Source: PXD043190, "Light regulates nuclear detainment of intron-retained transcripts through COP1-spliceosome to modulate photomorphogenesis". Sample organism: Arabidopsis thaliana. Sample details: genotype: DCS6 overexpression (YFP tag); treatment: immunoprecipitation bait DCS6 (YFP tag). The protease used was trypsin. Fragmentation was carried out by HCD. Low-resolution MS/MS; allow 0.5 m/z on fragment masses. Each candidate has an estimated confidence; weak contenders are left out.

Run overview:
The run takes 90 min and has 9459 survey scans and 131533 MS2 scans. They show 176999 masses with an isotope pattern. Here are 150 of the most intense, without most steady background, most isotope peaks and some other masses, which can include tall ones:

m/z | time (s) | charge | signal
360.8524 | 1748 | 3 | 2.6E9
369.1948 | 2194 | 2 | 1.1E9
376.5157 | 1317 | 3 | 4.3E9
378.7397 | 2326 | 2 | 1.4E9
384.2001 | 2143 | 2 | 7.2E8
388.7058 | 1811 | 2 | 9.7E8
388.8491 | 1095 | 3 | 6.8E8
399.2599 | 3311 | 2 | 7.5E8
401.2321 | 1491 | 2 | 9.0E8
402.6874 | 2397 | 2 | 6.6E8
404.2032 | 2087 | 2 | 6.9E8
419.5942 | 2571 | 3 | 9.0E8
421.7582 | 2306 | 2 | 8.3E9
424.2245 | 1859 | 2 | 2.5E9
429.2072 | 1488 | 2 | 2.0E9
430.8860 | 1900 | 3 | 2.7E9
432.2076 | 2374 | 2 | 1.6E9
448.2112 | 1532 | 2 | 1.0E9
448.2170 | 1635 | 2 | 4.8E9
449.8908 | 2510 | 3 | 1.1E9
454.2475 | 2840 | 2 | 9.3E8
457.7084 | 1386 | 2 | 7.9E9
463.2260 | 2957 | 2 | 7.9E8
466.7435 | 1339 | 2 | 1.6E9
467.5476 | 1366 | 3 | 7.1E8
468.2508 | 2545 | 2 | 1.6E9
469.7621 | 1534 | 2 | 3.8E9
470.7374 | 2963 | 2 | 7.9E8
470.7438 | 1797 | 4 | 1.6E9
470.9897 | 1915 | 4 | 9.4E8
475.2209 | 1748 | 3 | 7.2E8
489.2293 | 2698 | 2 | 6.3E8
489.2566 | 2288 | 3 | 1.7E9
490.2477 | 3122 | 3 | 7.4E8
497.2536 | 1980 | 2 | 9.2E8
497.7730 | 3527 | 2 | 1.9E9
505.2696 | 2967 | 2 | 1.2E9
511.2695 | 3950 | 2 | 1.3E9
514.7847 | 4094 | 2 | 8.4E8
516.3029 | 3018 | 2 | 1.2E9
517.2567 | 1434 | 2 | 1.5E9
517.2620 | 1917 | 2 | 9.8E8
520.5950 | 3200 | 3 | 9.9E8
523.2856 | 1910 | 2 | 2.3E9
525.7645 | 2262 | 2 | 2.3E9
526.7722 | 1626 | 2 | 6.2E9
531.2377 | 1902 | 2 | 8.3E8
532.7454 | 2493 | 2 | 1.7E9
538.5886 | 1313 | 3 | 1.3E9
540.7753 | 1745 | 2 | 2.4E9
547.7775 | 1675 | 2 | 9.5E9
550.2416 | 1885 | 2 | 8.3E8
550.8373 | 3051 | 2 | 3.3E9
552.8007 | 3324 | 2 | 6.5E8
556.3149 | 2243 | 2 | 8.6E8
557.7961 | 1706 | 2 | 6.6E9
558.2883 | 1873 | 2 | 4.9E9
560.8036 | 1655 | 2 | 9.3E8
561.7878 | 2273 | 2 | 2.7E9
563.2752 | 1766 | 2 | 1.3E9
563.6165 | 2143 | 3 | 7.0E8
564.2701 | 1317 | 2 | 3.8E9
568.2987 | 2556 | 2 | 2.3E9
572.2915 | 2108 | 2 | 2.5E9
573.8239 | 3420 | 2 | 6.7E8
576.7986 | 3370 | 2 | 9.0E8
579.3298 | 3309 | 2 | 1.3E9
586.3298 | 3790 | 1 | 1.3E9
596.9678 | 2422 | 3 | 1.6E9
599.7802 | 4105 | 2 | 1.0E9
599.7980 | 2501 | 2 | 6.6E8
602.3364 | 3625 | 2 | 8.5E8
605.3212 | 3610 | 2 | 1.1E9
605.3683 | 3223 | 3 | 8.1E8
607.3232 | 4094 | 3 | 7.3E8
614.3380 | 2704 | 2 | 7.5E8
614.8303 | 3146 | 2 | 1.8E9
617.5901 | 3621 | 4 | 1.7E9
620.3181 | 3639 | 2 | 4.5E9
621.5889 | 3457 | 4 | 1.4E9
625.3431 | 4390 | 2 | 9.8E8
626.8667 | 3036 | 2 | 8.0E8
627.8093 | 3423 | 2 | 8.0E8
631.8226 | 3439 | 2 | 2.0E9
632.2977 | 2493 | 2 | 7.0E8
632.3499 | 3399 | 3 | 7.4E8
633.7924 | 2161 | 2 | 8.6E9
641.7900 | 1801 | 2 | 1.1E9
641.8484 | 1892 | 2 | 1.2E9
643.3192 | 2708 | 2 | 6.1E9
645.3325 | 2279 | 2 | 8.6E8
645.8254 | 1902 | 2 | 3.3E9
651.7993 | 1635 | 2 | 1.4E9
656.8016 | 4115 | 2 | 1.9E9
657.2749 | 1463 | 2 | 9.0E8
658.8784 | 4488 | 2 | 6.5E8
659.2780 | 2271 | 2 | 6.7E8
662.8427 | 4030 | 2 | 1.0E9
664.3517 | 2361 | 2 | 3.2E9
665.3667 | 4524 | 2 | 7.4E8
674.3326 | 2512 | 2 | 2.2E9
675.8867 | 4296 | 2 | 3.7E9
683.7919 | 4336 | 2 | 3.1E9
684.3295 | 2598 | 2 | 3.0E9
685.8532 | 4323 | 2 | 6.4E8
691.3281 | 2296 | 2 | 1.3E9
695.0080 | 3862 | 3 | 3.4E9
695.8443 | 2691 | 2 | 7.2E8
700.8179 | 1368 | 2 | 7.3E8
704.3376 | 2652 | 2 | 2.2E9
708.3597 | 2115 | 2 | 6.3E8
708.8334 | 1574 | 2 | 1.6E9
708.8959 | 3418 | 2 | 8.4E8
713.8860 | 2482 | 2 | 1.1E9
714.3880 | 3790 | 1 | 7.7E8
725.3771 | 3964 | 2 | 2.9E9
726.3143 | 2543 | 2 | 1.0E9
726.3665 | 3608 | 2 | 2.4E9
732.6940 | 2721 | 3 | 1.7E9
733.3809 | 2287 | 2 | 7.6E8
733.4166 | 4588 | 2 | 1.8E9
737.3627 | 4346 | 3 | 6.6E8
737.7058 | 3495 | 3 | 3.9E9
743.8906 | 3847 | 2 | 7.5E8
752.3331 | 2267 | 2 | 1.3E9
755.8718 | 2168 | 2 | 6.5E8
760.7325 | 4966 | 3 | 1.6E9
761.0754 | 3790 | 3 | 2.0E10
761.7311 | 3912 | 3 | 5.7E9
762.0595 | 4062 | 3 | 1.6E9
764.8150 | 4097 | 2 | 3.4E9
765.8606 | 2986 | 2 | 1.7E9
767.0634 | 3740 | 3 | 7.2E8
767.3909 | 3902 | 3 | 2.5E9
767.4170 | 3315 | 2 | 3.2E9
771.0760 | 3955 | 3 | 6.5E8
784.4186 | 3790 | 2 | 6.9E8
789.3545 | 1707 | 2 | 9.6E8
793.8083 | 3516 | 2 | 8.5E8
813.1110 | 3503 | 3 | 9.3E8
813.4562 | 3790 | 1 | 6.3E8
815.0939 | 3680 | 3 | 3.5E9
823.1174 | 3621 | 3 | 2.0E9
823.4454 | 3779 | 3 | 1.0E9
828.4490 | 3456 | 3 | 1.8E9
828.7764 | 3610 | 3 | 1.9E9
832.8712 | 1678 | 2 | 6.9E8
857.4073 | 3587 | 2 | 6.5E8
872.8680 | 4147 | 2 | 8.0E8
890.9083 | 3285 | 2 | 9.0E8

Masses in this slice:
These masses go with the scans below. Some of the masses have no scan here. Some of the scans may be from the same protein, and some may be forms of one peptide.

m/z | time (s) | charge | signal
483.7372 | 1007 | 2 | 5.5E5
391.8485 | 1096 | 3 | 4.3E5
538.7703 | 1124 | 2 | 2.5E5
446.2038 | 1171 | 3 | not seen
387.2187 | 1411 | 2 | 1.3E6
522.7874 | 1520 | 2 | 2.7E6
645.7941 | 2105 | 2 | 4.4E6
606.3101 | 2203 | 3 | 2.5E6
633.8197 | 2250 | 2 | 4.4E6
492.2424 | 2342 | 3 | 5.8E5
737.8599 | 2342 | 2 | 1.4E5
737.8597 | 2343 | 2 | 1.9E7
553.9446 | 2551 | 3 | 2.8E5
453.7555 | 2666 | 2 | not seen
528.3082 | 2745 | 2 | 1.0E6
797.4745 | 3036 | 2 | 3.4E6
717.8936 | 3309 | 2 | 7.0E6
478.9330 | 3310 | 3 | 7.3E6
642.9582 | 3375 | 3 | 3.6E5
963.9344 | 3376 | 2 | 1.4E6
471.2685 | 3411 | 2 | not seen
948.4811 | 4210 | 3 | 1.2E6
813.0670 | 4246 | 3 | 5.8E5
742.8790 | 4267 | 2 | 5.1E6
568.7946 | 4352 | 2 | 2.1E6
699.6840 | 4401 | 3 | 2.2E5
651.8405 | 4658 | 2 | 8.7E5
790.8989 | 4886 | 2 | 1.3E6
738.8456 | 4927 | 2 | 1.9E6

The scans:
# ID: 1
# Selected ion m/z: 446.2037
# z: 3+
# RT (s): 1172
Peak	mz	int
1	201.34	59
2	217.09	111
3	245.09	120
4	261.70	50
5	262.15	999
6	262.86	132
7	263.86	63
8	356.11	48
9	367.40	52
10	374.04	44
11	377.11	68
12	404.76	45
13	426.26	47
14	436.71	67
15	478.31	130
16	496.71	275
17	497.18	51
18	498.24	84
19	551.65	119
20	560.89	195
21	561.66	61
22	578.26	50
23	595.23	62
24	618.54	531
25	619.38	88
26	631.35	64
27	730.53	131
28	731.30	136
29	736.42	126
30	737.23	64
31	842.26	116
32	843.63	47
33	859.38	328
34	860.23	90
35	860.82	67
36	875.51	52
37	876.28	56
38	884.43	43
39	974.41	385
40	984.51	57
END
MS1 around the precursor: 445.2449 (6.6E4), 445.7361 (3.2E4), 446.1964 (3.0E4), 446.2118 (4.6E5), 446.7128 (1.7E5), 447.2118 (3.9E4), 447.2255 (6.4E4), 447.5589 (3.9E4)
Putative peptide: TDEVREETDSR
Confidence in the match: confident
From: Similarity to heat shock protein (Q9FND5)
Matched peaks: 217.09: b2; 245.09: y2-NH3; 262.15: y2; 377.11: y3; 478.31: y4; 496.71: y8^2; 560.89: y9^2; 618.54: y10^2; 730.53: b6; 736.42: y6; 737.23: y6 M+1; 859.38: b7; 860.23: b7 M+1

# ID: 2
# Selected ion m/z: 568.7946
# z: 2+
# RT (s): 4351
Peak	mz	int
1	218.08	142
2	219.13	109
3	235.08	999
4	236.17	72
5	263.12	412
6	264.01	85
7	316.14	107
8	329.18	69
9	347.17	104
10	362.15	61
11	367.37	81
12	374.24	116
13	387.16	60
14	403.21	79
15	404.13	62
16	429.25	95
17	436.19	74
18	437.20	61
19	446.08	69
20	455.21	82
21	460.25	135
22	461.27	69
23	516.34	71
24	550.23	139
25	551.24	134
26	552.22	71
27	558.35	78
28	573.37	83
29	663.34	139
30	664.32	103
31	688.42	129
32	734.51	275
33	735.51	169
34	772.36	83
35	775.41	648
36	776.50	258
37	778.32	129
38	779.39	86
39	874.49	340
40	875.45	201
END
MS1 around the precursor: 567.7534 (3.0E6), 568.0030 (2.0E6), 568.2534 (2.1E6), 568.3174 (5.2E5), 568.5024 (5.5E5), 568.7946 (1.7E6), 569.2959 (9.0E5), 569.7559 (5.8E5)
Putative peptide: DFVSDILEAK
Confidence in the match: confident
From: Similarity to heat shock protein (Q9FND5)
Matched peaks: 218.08: y2; 235.08: a2; 263.12: b2; 329.18: y3-H2O; 347.17: y3; 362.15: b3; 460.25: y4; 573.37: y5; 688.42: y6; 772.36: b7-H2O; 775.41: y7; 776.50: y7 M+1; 874.49: y8; 875.45: y8 M+1

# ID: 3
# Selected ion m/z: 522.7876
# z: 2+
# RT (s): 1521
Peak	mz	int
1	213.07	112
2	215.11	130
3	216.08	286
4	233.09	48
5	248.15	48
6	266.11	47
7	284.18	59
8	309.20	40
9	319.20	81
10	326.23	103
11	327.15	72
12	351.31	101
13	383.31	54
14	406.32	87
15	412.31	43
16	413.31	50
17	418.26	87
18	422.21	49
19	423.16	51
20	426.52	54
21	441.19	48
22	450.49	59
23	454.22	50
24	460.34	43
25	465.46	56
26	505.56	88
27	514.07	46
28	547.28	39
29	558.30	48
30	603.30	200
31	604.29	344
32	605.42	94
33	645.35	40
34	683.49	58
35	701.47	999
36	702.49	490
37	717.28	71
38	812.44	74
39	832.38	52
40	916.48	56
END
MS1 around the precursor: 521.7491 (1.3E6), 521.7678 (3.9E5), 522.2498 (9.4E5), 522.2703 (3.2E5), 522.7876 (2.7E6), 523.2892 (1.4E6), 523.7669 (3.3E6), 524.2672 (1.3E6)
Putative peptide: GASQPSVVATK
Confidence in the match: confident
From: Dihydrolipoyllysine-residue acetyltransferase component 5 of pyruvate dehydrogenase complex, chloroplastic (EMB3003, Q9C8P0)
Matched peaks: 216.08: b3; 248.15: y2; 319.20: y3; 326.23: b4-H2O; 351.31: y7^2; 406.32: y8-H2O^2; 418.26: y4; 423.16: b5-H2O; 441.19: b5; 604.29: y6; 605.42: y6 M+1; 683.49: y7-H2O; 701.47: y7; 702.49: y7 M+1; 812.44: y8-NH3; 916.48: y9

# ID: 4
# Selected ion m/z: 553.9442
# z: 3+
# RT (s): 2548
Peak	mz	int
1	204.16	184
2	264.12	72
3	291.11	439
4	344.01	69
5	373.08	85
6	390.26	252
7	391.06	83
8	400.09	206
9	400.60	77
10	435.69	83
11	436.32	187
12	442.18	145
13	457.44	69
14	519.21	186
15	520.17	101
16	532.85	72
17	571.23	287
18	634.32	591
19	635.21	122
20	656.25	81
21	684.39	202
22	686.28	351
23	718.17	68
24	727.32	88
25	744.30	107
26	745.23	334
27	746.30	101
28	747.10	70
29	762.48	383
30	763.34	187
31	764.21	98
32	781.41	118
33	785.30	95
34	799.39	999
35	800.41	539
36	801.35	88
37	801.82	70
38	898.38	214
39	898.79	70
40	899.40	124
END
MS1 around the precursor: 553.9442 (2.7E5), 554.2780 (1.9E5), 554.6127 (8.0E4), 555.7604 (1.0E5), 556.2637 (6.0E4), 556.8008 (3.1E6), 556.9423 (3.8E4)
Putative peptide: IGRDLEDVQDEVSGK
Confidence in the match: confident
From: Probable ubiquitin-conjugating enzyme E2 23 (UBC23, Q9ZVX1)
Matched peaks: 204.16: y2; 291.11: y3; 390.26: y4; 391.06: y4 M+1; 400.09: b7^2; 442.18: b4; 519.21: y5; 571.23: b10^2; 634.32: y6; 635.21: y6 M+1; 684.39: b6; 745.23: y13^2; 762.48: y7; 763.34: y7 M+1; 781.41: b7-H2O; 799.39: b7; 800.41: b7 M+1; 898.38: b8

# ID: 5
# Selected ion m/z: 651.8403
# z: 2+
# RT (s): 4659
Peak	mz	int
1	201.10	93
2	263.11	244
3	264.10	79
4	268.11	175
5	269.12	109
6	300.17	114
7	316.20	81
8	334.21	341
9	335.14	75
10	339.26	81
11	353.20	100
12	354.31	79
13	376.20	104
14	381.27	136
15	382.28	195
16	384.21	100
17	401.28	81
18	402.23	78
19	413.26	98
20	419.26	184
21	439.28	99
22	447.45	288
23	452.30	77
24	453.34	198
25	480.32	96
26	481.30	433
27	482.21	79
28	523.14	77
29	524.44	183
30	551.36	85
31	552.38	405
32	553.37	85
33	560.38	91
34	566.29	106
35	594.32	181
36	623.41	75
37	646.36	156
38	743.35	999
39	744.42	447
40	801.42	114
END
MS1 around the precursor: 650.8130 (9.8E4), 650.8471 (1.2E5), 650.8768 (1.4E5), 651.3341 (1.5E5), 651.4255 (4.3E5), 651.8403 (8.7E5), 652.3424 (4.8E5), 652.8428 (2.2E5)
Putative peptide: FDAILPPGTGAIM
Confidence in the match: unlikely
From: Dihydrolipoyllysine-residue acetyltransferase component 5 of pyruvate dehydrogenase complex, chloroplastic (EMB3003, Q9C8P0), if the peptide is right
Matched peaks: 263.11: b2 or y2; 316.20: b3-H2O or y3-H2O; 334.21: y3 or b3; 419.26: a4; 560.38: b5; 646.36: y7; 743.35: y8; 744.42: y8 M+1

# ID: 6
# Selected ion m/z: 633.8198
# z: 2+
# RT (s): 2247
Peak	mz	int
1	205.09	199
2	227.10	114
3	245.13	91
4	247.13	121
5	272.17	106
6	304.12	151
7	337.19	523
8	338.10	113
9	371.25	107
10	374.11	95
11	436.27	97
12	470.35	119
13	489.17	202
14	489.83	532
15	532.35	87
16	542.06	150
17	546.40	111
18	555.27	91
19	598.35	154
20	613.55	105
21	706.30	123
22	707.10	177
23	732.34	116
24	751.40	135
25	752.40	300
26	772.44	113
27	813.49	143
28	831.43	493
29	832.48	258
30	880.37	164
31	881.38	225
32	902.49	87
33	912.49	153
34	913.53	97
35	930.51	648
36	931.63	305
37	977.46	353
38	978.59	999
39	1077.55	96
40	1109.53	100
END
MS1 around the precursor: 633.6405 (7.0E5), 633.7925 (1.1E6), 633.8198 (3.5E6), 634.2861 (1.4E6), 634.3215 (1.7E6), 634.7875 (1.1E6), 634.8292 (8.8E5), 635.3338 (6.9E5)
Putative peptide: SASSKPSSVVFGN
Confidence in the match: probable
From: Aspartyl protease family protein 2 (APF2, Q9LNJ3)
Matched peaks: 337.19: y3; 436.27: y4; 732.34: b8; 813.49: b9-H2O; 831.43: b9; 832.48: b9 M+1; 902.49: a10; 912.49: b10-H2O; 913.53: b10-H2O M+1; 930.51: b10; 931.63: b10 M+1; 1077.55: b11

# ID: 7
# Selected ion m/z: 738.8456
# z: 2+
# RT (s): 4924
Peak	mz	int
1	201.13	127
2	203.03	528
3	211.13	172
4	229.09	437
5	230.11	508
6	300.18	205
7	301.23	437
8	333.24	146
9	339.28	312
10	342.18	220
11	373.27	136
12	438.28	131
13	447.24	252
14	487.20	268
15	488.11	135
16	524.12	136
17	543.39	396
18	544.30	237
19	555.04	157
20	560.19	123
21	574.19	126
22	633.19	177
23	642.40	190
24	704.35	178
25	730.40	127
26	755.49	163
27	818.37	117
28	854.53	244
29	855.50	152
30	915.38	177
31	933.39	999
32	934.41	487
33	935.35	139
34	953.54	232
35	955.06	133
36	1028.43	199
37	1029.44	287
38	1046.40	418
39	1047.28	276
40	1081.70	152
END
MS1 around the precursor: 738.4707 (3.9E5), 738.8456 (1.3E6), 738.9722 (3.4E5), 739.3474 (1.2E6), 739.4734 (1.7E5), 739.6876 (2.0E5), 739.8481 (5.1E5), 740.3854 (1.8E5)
Putative peptide: TQAWSDEDLLDAL
Confidence in the match: confident
From: V-type proton ATPase subunit H (VHA-H, Q9LX65)
Matched peaks: 203.03: y2; 230.11: b2; 300.18: y3-H2O; 301.23: b3; 487.20: b4; 544.30: y5; 574.19: b5; 818.37: b7; 915.38: b8-H2O; 933.39: b8; 934.41: b8 M+1; 1028.43: b9-H2O; 1029.44: b9-NH3; 1046.40: b9; 1047.28: b9 M+1

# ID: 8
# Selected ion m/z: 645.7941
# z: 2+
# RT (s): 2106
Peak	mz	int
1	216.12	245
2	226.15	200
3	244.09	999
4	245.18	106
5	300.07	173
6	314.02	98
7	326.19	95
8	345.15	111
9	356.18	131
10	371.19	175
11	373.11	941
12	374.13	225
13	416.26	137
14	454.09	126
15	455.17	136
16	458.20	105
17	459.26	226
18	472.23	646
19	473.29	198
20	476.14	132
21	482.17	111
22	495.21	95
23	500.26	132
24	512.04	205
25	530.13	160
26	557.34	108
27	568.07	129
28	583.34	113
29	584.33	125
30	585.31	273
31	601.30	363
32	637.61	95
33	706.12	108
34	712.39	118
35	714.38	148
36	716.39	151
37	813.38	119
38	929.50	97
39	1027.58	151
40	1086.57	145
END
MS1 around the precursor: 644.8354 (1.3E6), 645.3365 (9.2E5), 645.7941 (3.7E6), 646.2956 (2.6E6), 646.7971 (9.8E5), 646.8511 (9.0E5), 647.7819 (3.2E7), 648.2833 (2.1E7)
Putative peptide: NEEVITEGGANAS
Confidence in the match: confident
From: At1g70770 (F15H11.2, Q9S791)
Matched peaks: 216.12: a2; 226.15: b2-H2O; 244.09: b2; 345.15: a3 or y4-NH3; 356.18: b3-NH3; 373.11: b3; 374.13: b3 M+1; 454.09: b4-H2O; 455.17: b4-NH3; 458.20: y6-H2O; 472.23: b4; 473.29: b4 M+1; 476.14: y6; 557.34: a5; 585.31: b5; 929.50: b9

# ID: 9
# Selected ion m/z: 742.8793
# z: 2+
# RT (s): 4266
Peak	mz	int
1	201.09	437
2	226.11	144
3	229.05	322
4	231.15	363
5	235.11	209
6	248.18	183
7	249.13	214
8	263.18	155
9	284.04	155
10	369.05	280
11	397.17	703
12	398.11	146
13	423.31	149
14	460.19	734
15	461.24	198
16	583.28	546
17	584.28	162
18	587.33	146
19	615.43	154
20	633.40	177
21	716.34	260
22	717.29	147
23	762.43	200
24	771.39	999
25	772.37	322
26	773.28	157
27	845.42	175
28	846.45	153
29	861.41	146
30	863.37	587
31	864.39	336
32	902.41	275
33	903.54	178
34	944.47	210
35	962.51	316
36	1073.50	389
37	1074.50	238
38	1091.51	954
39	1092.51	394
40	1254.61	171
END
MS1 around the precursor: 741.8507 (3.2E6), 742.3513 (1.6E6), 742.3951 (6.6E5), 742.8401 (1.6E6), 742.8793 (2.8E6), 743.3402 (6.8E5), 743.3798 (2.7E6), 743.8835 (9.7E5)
Putative peptide: DIFKEETVEYVL
Confidence in the match: confident
From: V-type proton ATPase subunit H (VHA-H, Q9LX65)
Matched peaks: 201.09: a2; 229.05: b2; 231.15: y2; 615.43: b5-H2O; 633.40: b5; 762.43: b6; 845.42: b7-H2O; 863.37: b7; 864.39: b7 M+1; 944.47: b8-H2O; 962.51: b8; 1073.50: b9-H2O; 1091.51: b9; 1092.51: b9 M+1; 1254.61: b10

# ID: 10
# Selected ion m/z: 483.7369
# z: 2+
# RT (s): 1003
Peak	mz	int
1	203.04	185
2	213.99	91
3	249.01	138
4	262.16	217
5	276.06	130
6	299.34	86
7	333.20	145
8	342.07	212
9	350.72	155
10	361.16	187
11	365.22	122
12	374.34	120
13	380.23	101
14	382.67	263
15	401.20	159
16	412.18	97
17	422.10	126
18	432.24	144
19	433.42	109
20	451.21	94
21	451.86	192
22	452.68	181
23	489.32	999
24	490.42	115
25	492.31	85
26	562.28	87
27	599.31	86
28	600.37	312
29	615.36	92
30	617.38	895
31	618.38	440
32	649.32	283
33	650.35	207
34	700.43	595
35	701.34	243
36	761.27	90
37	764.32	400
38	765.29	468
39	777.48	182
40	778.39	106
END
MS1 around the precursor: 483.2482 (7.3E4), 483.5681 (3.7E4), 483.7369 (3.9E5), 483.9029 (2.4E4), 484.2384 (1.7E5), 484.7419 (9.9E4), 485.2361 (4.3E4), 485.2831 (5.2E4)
Putative peptide: TTM[Oxidation]QGAVSR
Confidence in the match: confident
From: Dihydrolipoyllysine-residue acetyltransferase component 5 of pyruvate dehydrogenase complex, chloroplastic (EMB3003, Q9C8P0)
Matched peaks: 203.04: b2; 262.16: y2; 361.16: y3; 382.67: y7^2; 432.24: y4; 489.32: y5; 490.42: y5 M+1; 599.31: y6-H2O; 617.38: y6; 618.38: y6 M+1; 764.32: y7

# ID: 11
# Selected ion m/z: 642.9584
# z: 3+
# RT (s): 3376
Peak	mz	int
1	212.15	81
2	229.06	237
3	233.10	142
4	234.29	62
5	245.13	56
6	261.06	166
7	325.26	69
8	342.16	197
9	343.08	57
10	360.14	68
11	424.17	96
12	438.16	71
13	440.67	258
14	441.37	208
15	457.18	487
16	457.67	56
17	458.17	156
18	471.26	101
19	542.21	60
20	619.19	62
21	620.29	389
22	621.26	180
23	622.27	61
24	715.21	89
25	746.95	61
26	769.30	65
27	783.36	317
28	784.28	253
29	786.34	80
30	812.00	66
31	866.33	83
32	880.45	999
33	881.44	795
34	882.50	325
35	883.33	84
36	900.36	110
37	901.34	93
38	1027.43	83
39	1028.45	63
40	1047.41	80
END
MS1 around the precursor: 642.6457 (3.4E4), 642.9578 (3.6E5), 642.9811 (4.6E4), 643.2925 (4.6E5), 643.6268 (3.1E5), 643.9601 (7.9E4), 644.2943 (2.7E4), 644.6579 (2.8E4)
Putative peptide: NNLEEDANFPYYPGQR
Confidence in the match: confident
From: Probable ubiquitin-conjugating enzyme E2 23 (UBC23, Q9ZVX1)
Matched peaks: 229.06: b2; 325.26: b3-NH3; 342.16: b3; 360.14: y3; 440.67: y7^2; 457.18: y4; 471.26: b4; 620.29: y5; 621.26: y5 M+1; 715.21: b6; 769.30: b7-NH3; 783.36: y6; 786.34: b7; 880.45: y7; 900.36: b8; 1027.43: y8; 1028.45: y8 M+1; 1047.41: b9

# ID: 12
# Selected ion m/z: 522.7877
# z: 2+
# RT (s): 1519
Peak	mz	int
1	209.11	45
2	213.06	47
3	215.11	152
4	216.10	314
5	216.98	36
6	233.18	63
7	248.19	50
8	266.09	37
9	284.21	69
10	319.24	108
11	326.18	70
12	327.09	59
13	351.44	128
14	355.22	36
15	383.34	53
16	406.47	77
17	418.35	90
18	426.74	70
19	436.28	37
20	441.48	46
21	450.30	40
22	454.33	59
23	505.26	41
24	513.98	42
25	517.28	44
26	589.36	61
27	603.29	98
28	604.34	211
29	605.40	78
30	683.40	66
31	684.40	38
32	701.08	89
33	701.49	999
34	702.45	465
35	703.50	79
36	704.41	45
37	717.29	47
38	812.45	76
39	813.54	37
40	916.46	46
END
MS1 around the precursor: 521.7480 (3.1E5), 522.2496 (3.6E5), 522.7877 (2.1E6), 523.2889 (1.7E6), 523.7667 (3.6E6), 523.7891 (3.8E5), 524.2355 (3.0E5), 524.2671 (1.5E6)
Same precursor as scan 3 and at about the same time. The peaks in common include scan 3's b3, y2, y3, y4, y6, y7, y7^2 and y9.
Putative peptide: GASQPSVVATK
Confidence in the match: confident
From: Dihydrolipoyllysine-residue acetyltransferase component 5 of pyruvate dehydrogenase complex, chloroplastic (EMB3003, Q9C8P0)
Matched peaks: 216.10: b3; 248.19: y2; 319.24: y3; 326.18: b4-H2O; 351.44: y7^2; 418.35: y4; 513.98: precursor-H2O^2; 517.28: y5; 604.34: y6; 605.40: y6 M+1; 683.40: y7-H2O; 701.49: y7; 702.45: y7 M+1; 812.45: y8-NH3; 813.54: y8-NH3 M+1; 916.46: y9

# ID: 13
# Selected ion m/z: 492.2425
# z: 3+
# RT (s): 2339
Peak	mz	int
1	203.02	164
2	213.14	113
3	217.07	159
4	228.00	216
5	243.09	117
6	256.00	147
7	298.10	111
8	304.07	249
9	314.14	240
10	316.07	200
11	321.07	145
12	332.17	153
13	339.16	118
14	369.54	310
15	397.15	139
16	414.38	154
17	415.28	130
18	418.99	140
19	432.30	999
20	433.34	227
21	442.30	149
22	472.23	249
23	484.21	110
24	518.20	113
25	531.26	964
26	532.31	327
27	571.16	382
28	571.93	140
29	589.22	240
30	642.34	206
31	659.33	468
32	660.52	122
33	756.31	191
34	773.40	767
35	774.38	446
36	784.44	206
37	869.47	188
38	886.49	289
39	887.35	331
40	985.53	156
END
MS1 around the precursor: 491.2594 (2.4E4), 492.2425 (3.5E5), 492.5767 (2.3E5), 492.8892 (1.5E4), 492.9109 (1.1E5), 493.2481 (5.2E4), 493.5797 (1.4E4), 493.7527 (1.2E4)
Putative peptide: ASDSEVLNQVQER
Confidence in the match: confident
From: DEAD-box ATP-dependent RNA helicase 56 (RH56, Q9LFN6) (or a close relative)
Matched peaks: 256.00: b3-H2O; 304.07: y2; 432.30: y3; 433.34: y3 M+1; 484.21: y8-H2O^2; 531.26: y4; 532.31: y4 M+1; 589.22: b6; 659.33: y5; 660.52: y5 M+1; 756.31: y6-NH3; 773.40: y6; 774.38: y6 M+1; 869.47: y7-NH3; 886.49: y7; 985.53: y8

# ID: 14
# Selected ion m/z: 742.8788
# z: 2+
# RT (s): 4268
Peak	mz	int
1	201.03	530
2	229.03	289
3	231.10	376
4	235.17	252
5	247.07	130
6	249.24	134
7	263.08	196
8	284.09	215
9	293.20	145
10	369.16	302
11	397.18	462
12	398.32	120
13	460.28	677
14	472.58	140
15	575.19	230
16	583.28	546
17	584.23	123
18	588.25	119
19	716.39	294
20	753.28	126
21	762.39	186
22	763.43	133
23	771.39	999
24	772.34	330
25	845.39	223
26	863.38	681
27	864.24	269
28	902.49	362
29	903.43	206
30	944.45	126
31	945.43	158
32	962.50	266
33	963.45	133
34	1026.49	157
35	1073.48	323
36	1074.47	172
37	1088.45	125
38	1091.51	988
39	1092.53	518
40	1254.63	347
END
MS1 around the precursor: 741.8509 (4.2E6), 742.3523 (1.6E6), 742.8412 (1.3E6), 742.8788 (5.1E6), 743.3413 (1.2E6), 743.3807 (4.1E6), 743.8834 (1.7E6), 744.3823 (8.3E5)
The same precursor as scan 9 and at about the same time. Shared peaks include scan 9's b2, b6, b7, b8, b9, b10 and y2.
Putative peptide: DIFKEETVEYVL
Confidence in the match: confident
From: V-type proton ATPase subunit H (VHA-H, Q9LX65)
Matched peaks: 201.03: a2; 229.03: b2; 231.10: y2; 762.39: b6; 845.39: b7-H2O; 863.38: b7; 864.24: b7 M+1; 944.45: b8-H2O; 945.43: b8-NH3; 962.50: b8; 1073.48: b9-H2O; 1091.51: b9; 1092.53: b9 M+1; 1254.63: b10

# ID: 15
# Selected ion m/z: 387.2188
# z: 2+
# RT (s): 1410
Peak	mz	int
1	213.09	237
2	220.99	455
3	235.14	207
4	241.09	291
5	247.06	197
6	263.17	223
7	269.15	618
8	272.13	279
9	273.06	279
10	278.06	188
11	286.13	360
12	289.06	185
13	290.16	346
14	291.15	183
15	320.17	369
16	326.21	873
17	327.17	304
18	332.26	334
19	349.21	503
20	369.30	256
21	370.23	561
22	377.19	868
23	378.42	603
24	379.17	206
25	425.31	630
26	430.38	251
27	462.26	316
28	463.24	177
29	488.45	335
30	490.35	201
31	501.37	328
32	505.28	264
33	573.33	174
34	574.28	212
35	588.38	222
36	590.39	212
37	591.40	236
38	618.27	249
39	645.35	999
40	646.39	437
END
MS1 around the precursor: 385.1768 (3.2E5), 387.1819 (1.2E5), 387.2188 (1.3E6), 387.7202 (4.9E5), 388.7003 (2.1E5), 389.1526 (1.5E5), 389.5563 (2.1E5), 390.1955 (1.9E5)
Putative peptide: KGYVGIH
Confidence in the match: confident
From: DEAD-box ATP-dependent RNA helicase 56 (RH56, Q9LFN6)
Matched peaks: 213.09: y4^2; 269.15: y2; 326.21: y3; 349.21: b3; 425.31: y4; 505.28: b5; 588.38: y5; 590.39: a6; 618.27: b6; 645.35: y6; 646.39: y6 M+1

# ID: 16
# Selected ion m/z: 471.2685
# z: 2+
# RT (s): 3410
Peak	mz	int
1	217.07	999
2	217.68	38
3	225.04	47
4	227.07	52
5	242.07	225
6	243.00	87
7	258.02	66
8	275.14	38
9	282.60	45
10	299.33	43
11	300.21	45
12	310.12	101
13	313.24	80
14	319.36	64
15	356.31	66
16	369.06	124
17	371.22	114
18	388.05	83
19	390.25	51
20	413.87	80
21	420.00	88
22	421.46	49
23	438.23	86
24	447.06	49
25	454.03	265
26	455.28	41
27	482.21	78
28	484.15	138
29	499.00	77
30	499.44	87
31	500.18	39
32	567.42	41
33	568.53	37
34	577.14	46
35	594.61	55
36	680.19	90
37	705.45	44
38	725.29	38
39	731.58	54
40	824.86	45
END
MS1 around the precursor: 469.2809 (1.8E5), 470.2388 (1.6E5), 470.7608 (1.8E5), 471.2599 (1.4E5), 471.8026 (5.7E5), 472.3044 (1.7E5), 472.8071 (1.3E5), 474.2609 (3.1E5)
Putative peptide: LQAGEILPT
Confidence in the match: probable
From: Similarity to heat shock protein (Q9FND5)
Matched peaks: 217.07: y2; 225.04: b2-NH3; 242.07: b2; 313.24: b3; 482.21: b5-NH3; 499.44: b5; 725.29: b7

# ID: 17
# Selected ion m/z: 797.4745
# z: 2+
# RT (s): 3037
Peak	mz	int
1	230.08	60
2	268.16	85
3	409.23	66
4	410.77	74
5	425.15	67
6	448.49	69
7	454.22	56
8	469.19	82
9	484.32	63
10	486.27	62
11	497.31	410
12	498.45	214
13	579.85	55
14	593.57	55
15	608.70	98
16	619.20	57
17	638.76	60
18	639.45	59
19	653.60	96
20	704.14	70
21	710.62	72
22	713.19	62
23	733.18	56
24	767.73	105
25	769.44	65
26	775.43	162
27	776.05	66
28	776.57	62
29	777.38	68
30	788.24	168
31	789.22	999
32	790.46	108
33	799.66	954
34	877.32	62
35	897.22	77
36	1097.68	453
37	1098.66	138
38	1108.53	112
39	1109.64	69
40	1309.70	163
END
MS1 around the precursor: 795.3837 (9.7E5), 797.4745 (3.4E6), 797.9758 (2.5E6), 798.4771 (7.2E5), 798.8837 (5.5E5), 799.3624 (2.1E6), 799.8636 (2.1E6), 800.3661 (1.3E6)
Putative peptide: RKPDALTNVLPTLR
Confidence in the match: confident
From: At1g70770 (F15H11.2, Q9S791)
Matched peaks: 268.16: b2-NH3; 469.19: a4 or y4-NH3; 486.27: y4; 497.31: b4; 653.60: a6 or b12^2; 788.24: precursor-H2O^2; 1097.68: y10; 1098.66: y10 M+1; 1108.53: b10; 1109.64: b10 M+1; 1309.70: y12

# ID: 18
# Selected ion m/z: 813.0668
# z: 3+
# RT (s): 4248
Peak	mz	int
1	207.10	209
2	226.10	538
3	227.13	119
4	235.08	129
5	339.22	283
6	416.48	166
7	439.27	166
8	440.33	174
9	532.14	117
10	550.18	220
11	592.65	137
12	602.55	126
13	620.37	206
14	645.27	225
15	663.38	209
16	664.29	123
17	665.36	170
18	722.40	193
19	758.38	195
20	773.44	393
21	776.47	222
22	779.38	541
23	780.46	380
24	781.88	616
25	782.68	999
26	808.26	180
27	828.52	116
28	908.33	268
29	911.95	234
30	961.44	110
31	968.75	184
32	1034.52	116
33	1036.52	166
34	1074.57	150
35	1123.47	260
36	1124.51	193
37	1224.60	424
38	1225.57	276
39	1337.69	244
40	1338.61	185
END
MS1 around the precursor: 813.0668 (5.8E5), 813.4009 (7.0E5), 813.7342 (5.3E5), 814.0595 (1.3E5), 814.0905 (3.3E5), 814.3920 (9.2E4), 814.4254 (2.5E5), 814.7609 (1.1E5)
Putative peptide: SFEADILVPQLTSQEGGPETYR
Confidence in the match: confident
From: Probable pyridoxal 5'-phosphate synthase subunit PDX2 (PDX2, Q8LAD0)
Matched peaks: 207.10: a2; 235.08: b2; 439.27: y3; 550.18: b5; 645.27: b6-H2O; 663.38: b6; 665.36: y5; 722.40: y6; 758.38: b7-H2O; 776.47: b7; 779.38: y7; 781.88: y14^2; 908.33: y8; 1036.52: y9; 1123.47: y10; 1124.51: y10 M+1; 1224.60: y11; 1225.57: y11 M+1; 1337.69: y12; 1338.61: y12 M+1

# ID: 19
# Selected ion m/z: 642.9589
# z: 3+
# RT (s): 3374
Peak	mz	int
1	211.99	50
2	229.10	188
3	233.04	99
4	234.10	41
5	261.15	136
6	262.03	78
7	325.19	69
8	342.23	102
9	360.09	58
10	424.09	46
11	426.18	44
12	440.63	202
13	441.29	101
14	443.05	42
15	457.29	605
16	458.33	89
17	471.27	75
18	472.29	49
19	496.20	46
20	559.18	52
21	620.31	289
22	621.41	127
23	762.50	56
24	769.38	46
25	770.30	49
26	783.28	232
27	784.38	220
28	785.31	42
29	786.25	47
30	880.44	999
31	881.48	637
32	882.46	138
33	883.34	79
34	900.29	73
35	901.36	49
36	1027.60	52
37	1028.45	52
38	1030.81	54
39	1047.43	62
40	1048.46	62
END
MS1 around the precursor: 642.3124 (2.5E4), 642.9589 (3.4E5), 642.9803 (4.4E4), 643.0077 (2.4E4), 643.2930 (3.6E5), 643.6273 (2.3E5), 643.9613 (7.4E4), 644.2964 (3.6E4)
The same precursor as scan 11 and at about the same time. The peaks in common include scan 11's b9, y3, y4, y5, y6, y7, y7^2 and y8.
Putative peptide: NNLEEDANFPYYPGQR
Confidence in the match: confident
From: Probable ubiquitin-conjugating enzyme E2 23 (UBC23, Q9ZVX1)
Matched peaks: 211.99: b2-NH3; 229.10: b2; 325.19: b3-NH3; 342.23: b3 or y3-H2O; 360.09: y3; 440.63: y7^2; 457.29: y4; 458.33: y4 M+1; 471.27: b4; 620.31: y5; 621.41: y5 M+1; 769.38: b7-NH3; 783.28: y6; 786.25: b7; 880.44: y7; 881.48: y7 M+1; 900.29: b8; 901.36: b8 M+1; 1027.60: y8; 1047.43: b9

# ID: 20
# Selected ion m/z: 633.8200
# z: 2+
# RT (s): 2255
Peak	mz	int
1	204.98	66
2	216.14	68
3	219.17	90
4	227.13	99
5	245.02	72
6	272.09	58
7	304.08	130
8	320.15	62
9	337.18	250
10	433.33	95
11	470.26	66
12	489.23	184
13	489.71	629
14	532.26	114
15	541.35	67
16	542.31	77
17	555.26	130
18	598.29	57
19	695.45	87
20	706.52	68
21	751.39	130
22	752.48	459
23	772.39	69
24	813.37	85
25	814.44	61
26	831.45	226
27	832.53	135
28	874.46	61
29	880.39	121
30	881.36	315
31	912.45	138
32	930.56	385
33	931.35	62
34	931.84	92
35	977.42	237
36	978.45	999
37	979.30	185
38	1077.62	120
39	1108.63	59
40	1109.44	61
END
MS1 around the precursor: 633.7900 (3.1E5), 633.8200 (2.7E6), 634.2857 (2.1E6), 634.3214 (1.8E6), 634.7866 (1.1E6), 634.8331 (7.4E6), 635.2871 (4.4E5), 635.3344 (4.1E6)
Same precursor as scan 6 and at about the same time. The peaks in common include scan 6's b9, b10, b11 and y3.
Putative peptide: SASSKPSSVVFGN
Confidence in the match: likely
From: Aspartyl protease family protein 2 (APF2, Q9LNJ3), if the peptide is right
Matched peaks: 320.15: y3-NH3; 337.18: y3; 433.33: a5; 541.35: b6-NH3; 555.26: y11^2; 813.37: b9-H2O; 831.45: b9; 832.53: b9 M+1; 912.45: b10-H2O; 930.56: b10; 1077.62: b11; 1108.63: y11

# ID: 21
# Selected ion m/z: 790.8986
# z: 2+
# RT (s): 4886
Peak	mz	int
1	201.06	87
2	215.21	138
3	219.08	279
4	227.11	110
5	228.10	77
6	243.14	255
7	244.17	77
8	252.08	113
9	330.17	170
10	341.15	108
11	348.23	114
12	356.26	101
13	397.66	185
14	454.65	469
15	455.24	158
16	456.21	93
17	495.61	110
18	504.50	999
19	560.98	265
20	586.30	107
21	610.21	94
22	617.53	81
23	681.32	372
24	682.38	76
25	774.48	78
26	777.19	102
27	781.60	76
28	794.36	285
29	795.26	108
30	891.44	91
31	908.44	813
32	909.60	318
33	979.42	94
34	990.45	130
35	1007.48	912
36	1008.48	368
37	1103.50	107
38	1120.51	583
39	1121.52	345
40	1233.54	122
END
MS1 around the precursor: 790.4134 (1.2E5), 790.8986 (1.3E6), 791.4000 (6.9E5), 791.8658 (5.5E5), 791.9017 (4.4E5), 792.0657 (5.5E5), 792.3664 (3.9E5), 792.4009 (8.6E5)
Putative peptide: NHGGEDAINVIIESL
Confidence in the match: confident
From: Uncharacterized protein (AXX17_At3g56830, A0A178VJL9)
Matched peaks: 201.06: y2-H2O; 219.08: y2; 252.08: b2; 330.17: y3-H2O; 341.15: b7^2; 348.23: y3; 397.66: b8^2; 454.65: b9^2; 504.50: b10^2; 560.98: b11^2; 610.21: b6; 617.53: b12^2; 681.32: b7; 682.38: b7 M+1; 794.36: b8; 795.26: b8 M+1; 891.44: b9-NH3; 908.44: b9; 909.60: b9 M+1; 990.45: b10-NH3; 1007.48: b10; 1008.48: b10 M+1; 1103.50: b11-NH3; 1120.51: b11; 1121.52: b11 M+1; 1233.54: b12

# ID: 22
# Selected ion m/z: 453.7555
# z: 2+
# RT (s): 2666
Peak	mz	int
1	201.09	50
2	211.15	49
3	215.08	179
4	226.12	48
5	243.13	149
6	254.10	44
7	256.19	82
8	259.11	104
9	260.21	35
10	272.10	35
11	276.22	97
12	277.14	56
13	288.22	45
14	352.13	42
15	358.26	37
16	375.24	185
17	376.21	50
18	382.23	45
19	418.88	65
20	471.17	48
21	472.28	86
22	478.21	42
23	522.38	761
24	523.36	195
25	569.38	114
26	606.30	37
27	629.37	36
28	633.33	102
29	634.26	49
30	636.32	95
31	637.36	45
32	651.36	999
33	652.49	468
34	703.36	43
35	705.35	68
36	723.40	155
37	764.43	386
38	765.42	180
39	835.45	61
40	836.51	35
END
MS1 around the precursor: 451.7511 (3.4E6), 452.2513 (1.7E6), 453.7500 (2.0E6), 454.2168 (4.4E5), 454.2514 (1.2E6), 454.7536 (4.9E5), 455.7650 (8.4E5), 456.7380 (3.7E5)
Putative peptide: AAIEFVTR
Confidence in the match: confident
From: Probable ubiquitin-conjugating enzyme E2 23 (UBC23, Q9ZVX1)
Matched peaks: 256.19: b3; 259.11: y2-NH3; 276.22: y2; 358.26: y3-NH3; 375.24: y3; 376.21: y3 M+1; 522.38: y4; 523.36: y4 M+1; 633.33: y5-H2O; 651.36: y5; 652.49: y5 M+1; 764.43: y6; 765.42: y6 M+1; 835.45: y7; 836.51: y7 M+1

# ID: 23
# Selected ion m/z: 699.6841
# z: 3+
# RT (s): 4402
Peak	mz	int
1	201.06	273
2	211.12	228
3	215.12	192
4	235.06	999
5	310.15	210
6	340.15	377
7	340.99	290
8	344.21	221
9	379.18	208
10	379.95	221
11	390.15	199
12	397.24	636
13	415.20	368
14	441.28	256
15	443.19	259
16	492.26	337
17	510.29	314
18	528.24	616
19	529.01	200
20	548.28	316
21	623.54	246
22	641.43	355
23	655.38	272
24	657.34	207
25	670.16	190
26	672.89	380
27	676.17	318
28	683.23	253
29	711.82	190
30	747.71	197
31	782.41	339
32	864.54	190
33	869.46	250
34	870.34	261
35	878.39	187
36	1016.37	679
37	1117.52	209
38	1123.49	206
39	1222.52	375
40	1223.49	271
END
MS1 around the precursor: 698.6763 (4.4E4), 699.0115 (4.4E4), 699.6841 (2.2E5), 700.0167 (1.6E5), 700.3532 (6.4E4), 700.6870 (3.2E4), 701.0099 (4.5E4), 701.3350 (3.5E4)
Putative peptide: EAITLIPIETPGDHEFVSE
Confidence in the match: confident
From: Probable ubiquitin-conjugating enzyme E2 23 (UBC23, Q9ZVX1)
Matched peaks: 201.06: b2; 235.06: y2; 397.24: b4-H2O; 415.20: b4; 510.29: b5-H2O; 528.24: b5; 641.43: b6; 676.17: b13^2; 1016.37: y9; 1117.52: y10

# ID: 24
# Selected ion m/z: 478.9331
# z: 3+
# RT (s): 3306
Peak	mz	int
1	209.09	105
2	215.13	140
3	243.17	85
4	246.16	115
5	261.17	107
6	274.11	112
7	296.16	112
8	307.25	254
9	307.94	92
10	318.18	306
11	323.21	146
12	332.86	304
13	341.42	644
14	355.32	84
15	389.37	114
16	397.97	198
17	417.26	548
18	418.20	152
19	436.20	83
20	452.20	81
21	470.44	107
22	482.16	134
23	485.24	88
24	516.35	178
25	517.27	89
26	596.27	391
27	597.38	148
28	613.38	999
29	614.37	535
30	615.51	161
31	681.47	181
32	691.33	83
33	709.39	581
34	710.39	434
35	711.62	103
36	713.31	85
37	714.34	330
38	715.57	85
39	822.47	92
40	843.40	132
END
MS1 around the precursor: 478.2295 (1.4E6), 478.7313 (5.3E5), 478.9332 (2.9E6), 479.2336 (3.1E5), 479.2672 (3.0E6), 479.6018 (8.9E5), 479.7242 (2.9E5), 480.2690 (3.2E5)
Putative peptide: SWAHNLLPVVGNK
Confidence in the match: confident
From: At1g70770 (F15H11.2, Q9S791)
Matched peaks: 209.09: y4^2; 243.17: y2-H2O; 246.16: a2; 261.17: y2; 274.11: b2; 307.25: y6^2; 318.18: y3; 355.32: b6^2; 417.26: y4; 418.20: y4 M+1; 482.16: b4; 516.35: y5; 596.27: b5; 597.38: b5 M+1; 613.38: y6; 614.37: y6 M+1; 691.33: b6-H2O; 709.39: b6; 822.47: b7

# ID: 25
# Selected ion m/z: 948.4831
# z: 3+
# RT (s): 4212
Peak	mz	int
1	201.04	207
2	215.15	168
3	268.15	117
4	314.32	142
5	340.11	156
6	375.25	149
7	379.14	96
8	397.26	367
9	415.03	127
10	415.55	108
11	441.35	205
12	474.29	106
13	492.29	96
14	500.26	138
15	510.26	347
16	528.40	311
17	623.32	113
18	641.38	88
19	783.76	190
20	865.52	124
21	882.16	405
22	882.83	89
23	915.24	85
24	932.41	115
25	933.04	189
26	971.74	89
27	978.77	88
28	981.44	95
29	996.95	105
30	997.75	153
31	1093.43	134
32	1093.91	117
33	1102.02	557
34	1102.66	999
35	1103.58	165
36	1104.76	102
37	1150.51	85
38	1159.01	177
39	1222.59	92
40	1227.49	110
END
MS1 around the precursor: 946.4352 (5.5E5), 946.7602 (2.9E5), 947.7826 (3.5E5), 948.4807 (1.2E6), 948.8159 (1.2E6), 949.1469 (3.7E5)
Against scan 23, the neutral mass is about 746.40 Da heavier. Shared peaks include scan 23's b2, b5 and b6. Shifted by that mass: scan 23's y2 to 981.44 (y8 here).
Putative peptide: EAITLIPIETPGDHEFVSEQYVVEK
Confidence in the match: confident
From: Probable ubiquitin-conjugating enzyme E2 23 (UBC23, Q9ZVX1)
Matched peaks: 201.04: b2; 314.32: b3; 375.25: y3; 397.26: b4-H2O; 474.29: y4; 500.26: a5; 510.26: b5-H2O; 528.40: b5; 623.32: b6-H2O; 641.38: b6; 882.16: y15^2 or y23^3; 882.83: b16^2; 932.41: y16^2 or b17^2; 981.44: y8; 996.95: y17^2; 1102.02: y19^2; 1159.01: y20^2; 1227.49: y10

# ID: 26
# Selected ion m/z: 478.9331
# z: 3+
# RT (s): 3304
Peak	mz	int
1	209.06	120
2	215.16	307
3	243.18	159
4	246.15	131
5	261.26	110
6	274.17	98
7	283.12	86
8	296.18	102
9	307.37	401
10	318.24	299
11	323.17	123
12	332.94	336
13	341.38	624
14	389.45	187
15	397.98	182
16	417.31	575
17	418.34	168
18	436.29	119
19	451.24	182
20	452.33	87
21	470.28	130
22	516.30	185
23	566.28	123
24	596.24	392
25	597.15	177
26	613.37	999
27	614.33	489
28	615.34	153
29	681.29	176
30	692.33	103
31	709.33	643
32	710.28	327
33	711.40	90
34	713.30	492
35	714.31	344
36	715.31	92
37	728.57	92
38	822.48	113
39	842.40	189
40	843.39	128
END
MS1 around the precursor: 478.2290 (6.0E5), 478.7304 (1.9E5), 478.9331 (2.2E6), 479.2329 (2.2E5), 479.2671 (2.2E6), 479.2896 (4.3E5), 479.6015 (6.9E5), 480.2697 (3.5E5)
Same precursor as scan 24 and at about the same time. Recurring here: that scan's b5, b6, y2, y3, y4, y5, y6 and y6^2.
Putative peptide: SWAHNLLPVVGNK
Confidence in the match: confident
From: At1g70770 (F15H11.2, Q9S791)
Matched peaks: 243.18: y2-H2O; 246.15: a2; 261.26: y2; 274.17: b2; 307.37: y6^2; 318.24: y3; 417.31: y4; 418.34: y4 M+1; 451.24: b8-H2O^2; 516.30: y5; 596.24: b5; 597.15: b5 M+1; 613.37: y6; 614.33: y6 M+1; 692.33: b6-NH3; 709.33: b6; 710.28: b6 M+1; 822.48: b7 or y8-NH3

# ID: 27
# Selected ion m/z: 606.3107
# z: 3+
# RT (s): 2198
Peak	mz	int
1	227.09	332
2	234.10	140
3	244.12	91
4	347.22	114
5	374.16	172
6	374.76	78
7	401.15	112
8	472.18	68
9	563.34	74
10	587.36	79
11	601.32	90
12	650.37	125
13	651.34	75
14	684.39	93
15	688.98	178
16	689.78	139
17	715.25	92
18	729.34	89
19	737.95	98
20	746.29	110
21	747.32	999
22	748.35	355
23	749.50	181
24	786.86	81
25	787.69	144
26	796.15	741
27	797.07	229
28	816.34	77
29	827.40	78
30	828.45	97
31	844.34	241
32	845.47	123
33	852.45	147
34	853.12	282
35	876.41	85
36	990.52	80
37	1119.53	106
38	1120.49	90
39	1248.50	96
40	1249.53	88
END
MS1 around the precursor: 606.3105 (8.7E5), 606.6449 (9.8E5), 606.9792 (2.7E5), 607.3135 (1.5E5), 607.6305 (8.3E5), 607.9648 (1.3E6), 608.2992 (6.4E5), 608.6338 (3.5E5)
Putative peptide: ILVDKEENEPSTDLSK
Confidence in the match: confident
From: Probable ubiquitin-conjugating enzyme E2 23 (UBC23, Q9ZVX1)
Matched peaks: 227.09: b2; 234.10: y2; 347.22: y3; 374.16: y7^2; 563.34: y5; 650.37: y6; 688.98: y12^2; 729.34: y7-H2O; 746.29: y13^2; 747.32: y7; 748.35: y7 M+1; 786.86: y14-H2O^2; 796.15: y14^2; 827.40: b7; 852.45: y15^2; 876.41: y8; 990.52: y9; 1119.53: y10; 1120.49: y10 M+1; 1248.50: y11; 1249.53: y11 M+1

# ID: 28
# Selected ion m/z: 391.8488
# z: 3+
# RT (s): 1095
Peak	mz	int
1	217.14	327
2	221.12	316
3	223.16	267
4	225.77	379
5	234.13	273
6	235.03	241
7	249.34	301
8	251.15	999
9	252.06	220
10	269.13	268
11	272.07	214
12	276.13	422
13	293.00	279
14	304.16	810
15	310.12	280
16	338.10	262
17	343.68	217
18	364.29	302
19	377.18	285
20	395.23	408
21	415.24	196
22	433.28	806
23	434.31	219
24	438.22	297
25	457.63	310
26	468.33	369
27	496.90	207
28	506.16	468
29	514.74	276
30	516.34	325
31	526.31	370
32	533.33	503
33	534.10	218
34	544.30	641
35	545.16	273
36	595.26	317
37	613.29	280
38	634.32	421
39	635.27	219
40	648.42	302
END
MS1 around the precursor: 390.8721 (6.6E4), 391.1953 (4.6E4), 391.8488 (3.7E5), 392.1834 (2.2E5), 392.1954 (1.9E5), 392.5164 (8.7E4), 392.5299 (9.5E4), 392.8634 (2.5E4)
Putative peptide: IHSGMSQEER
Confidence in the match: confident
From: DEAD-box ATP-dependent RNA helicase 56 (RH56, Q9LFN6) (or a close relative)
Matched peaks: 223.16: a2; 251.15: b2; 304.16: y2; 310.12: a3; 338.10: b3; 377.18: b4-H2O; 395.23: b4; 415.24: y3-H2O; 433.28: y3; 434.31: y3 M+1; 526.31: b5; 613.29: b6; 648.42: y5

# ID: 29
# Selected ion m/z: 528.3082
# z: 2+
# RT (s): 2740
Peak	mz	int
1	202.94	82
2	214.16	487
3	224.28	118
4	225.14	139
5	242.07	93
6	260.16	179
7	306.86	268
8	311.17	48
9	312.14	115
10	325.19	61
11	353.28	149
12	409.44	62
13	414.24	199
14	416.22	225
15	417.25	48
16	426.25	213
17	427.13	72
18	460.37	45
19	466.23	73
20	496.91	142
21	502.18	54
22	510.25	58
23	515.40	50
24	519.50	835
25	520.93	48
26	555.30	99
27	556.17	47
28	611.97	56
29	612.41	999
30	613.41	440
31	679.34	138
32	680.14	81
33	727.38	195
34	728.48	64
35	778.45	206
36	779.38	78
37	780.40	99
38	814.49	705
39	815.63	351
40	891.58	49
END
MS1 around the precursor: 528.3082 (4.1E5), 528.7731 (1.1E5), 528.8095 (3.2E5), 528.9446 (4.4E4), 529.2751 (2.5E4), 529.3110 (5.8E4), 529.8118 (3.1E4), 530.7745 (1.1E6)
Putative peptide: QISDPVGVIK
Confidence in the match: confident
From: Similarity to heat shock protein (Q9FND5)
Matched peaks: 214.16: a2; 225.14: b2-NH3; 242.07: b2; 260.16: y2; 306.86: y6^2; 311.17: b3-H2O; 312.14: b3-NH3; 416.22: y4; 417.25: y4 M+1; 426.25: b4-H2O; 515.40: y5; 519.50: precursor-H2O^2; 612.41: y6; 613.41: y6 M+1; 679.34: b7-H2O; 727.38: y7; 728.48: y7 M+1; 778.45: b8-H2O; 814.49: y8; 815.63: y8 M+1; 891.58: b9-H2O

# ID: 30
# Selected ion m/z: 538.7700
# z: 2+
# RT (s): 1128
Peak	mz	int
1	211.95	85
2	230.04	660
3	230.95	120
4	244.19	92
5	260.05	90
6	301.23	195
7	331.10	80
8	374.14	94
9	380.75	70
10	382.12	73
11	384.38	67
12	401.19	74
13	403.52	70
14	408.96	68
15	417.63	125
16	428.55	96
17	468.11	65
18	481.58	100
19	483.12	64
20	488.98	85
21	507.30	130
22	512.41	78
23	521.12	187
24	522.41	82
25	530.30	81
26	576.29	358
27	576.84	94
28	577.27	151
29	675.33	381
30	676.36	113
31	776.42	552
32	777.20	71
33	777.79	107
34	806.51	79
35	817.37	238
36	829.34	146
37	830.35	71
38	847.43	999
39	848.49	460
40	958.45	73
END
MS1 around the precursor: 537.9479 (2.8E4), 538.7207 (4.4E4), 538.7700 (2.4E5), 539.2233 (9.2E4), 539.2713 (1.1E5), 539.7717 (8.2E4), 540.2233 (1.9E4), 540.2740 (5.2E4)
Putative peptide: TQATVGESQR
Confidence in the match: probable
From: Transcription factor HY5 (HY5, O24646)
Matched peaks: 230.04: b2; 301.23: b3; 374.14: a4; 384.38: b4-H2O; 483.12: b5-H2O; 576.29: y5; 675.33: y6; 676.36: y6 M+1; 776.42: y7; 829.34: y8-H2O; 847.43: y8; 848.49: y8 M+1; 958.45: y9-NH3

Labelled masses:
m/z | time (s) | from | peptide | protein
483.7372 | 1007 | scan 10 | TTM[Oxidation]QGAVSR | EMB3003
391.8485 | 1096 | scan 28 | IHSGMSQEER | RH56 (or a close relative)
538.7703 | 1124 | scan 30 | TQATVGESQR | HY5
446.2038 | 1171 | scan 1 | TDEVREETDSR | Similarity to heat shock protein (Q9FND5)
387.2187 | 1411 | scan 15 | KGYVGIH | RH56
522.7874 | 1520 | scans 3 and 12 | GASQPSVVATK | EMB3003
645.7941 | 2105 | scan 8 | NEEVITEGGANAS | F15H11.2
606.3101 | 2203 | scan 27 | ILVDKEENEPSTDLSK | UBC23
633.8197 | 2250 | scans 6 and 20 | SASSKPSSVVFGN | APF2
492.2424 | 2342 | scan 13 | ASDSEVLNQVQER | RH56 (or a close relative)
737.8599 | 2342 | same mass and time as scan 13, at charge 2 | ASDSEVLNQVQER | RH56 (or a close relative)
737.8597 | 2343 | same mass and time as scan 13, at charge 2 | ASDSEVLNQVQER | RH56 (or a close relative)
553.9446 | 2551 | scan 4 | IGRDLEDVQDEVSGK | UBC23
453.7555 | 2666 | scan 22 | AAIEFVTR | UBC23
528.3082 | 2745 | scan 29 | QISDPVGVIK | Similarity to heat shock protein (Q9FND5)
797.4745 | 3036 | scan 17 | RKPDALTNVLPTLR | F15H11.2
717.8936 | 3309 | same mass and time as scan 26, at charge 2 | SWAHNLLPVVGNK | F15H11.2
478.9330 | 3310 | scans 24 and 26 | SWAHNLLPVVGNK | F15H11.2
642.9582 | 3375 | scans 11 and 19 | NNLEEDANFPYYPGQR | UBC23
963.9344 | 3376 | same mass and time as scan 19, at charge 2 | NNLEEDANFPYYPGQR | UBC23
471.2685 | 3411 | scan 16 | LQAGEILPT | Similarity to heat shock protein (Q9FND5)
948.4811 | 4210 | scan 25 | EAITLIPIETPGDHEFVSEQYVVEK | UBC23
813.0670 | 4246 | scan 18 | SFEADILVPQLTSQEGGPETYR | PDX2
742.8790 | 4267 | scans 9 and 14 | DIFKEETVEYVL | VHA-H
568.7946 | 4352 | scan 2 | DFVSDILEAK | Similarity to heat shock protein (Q9FND5)
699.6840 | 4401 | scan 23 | EAITLIPIETPGDHEFVSE | UBC23
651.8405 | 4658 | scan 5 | FDAILPPGTGAIM (only a guess) | EMB3003, if the peptide is right
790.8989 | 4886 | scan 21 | NHGGEDAINVIIESL | Uncharacterized protein (A0A178VJL9)
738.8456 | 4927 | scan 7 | TQAWSDEDLLDAL | VHA-H

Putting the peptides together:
- Scans 1, 2, 16 and 29: 4 peptides of Similarity to heat shock protein (Q9FND5). These scans cover residues 204-214, 1904-1912, 2262-2271 and 2463-2472 of its 2910 residues.
- Scans 3, 10 and 12: 2 peptides of Dihydrolipoyllysine-residue acetyltransferase component 5 of pyruvate dehydrogenase complex, chloroplastic (EMB3003, Q9C8P0). These scans cover residues 250-258 and 410-420 of its 465 residues. Scan 5 may belong here too.
- Scans 4, 11, 19, 22, 23, 25 and 27: 6 peptides of Probable ubiquitin-conjugating enzyme E2 23 (UBC23, Q9ZVX1). These scans cover residues 243-258, 371-385, 472-496, 605-620 and 725-732 of its 1102 residues.
- Scans 7, 9 and 14: 2 peptides of V-type proton ATPase subunit H (VHA-H, Q9LX65). These scans cover residues 67-78 and 293-305 of its 441 residues.
- Scans 8, 17, 24 and 26: 3 peptides of At1g70770 (F15H11.2, Q9S791). These scans cover residues 281-294, 326-338 and 518-530 of its 610 residues.
- Scans 13, 15 and 28: 3 peptides of DEAD-box ATP-dependent RNA helicase 56 (RH56, Q9LFN6). These scans cover residues 38-44, 318-327 and 395-407 of its 427 residues. 2 of the peptides could also come from a close relative.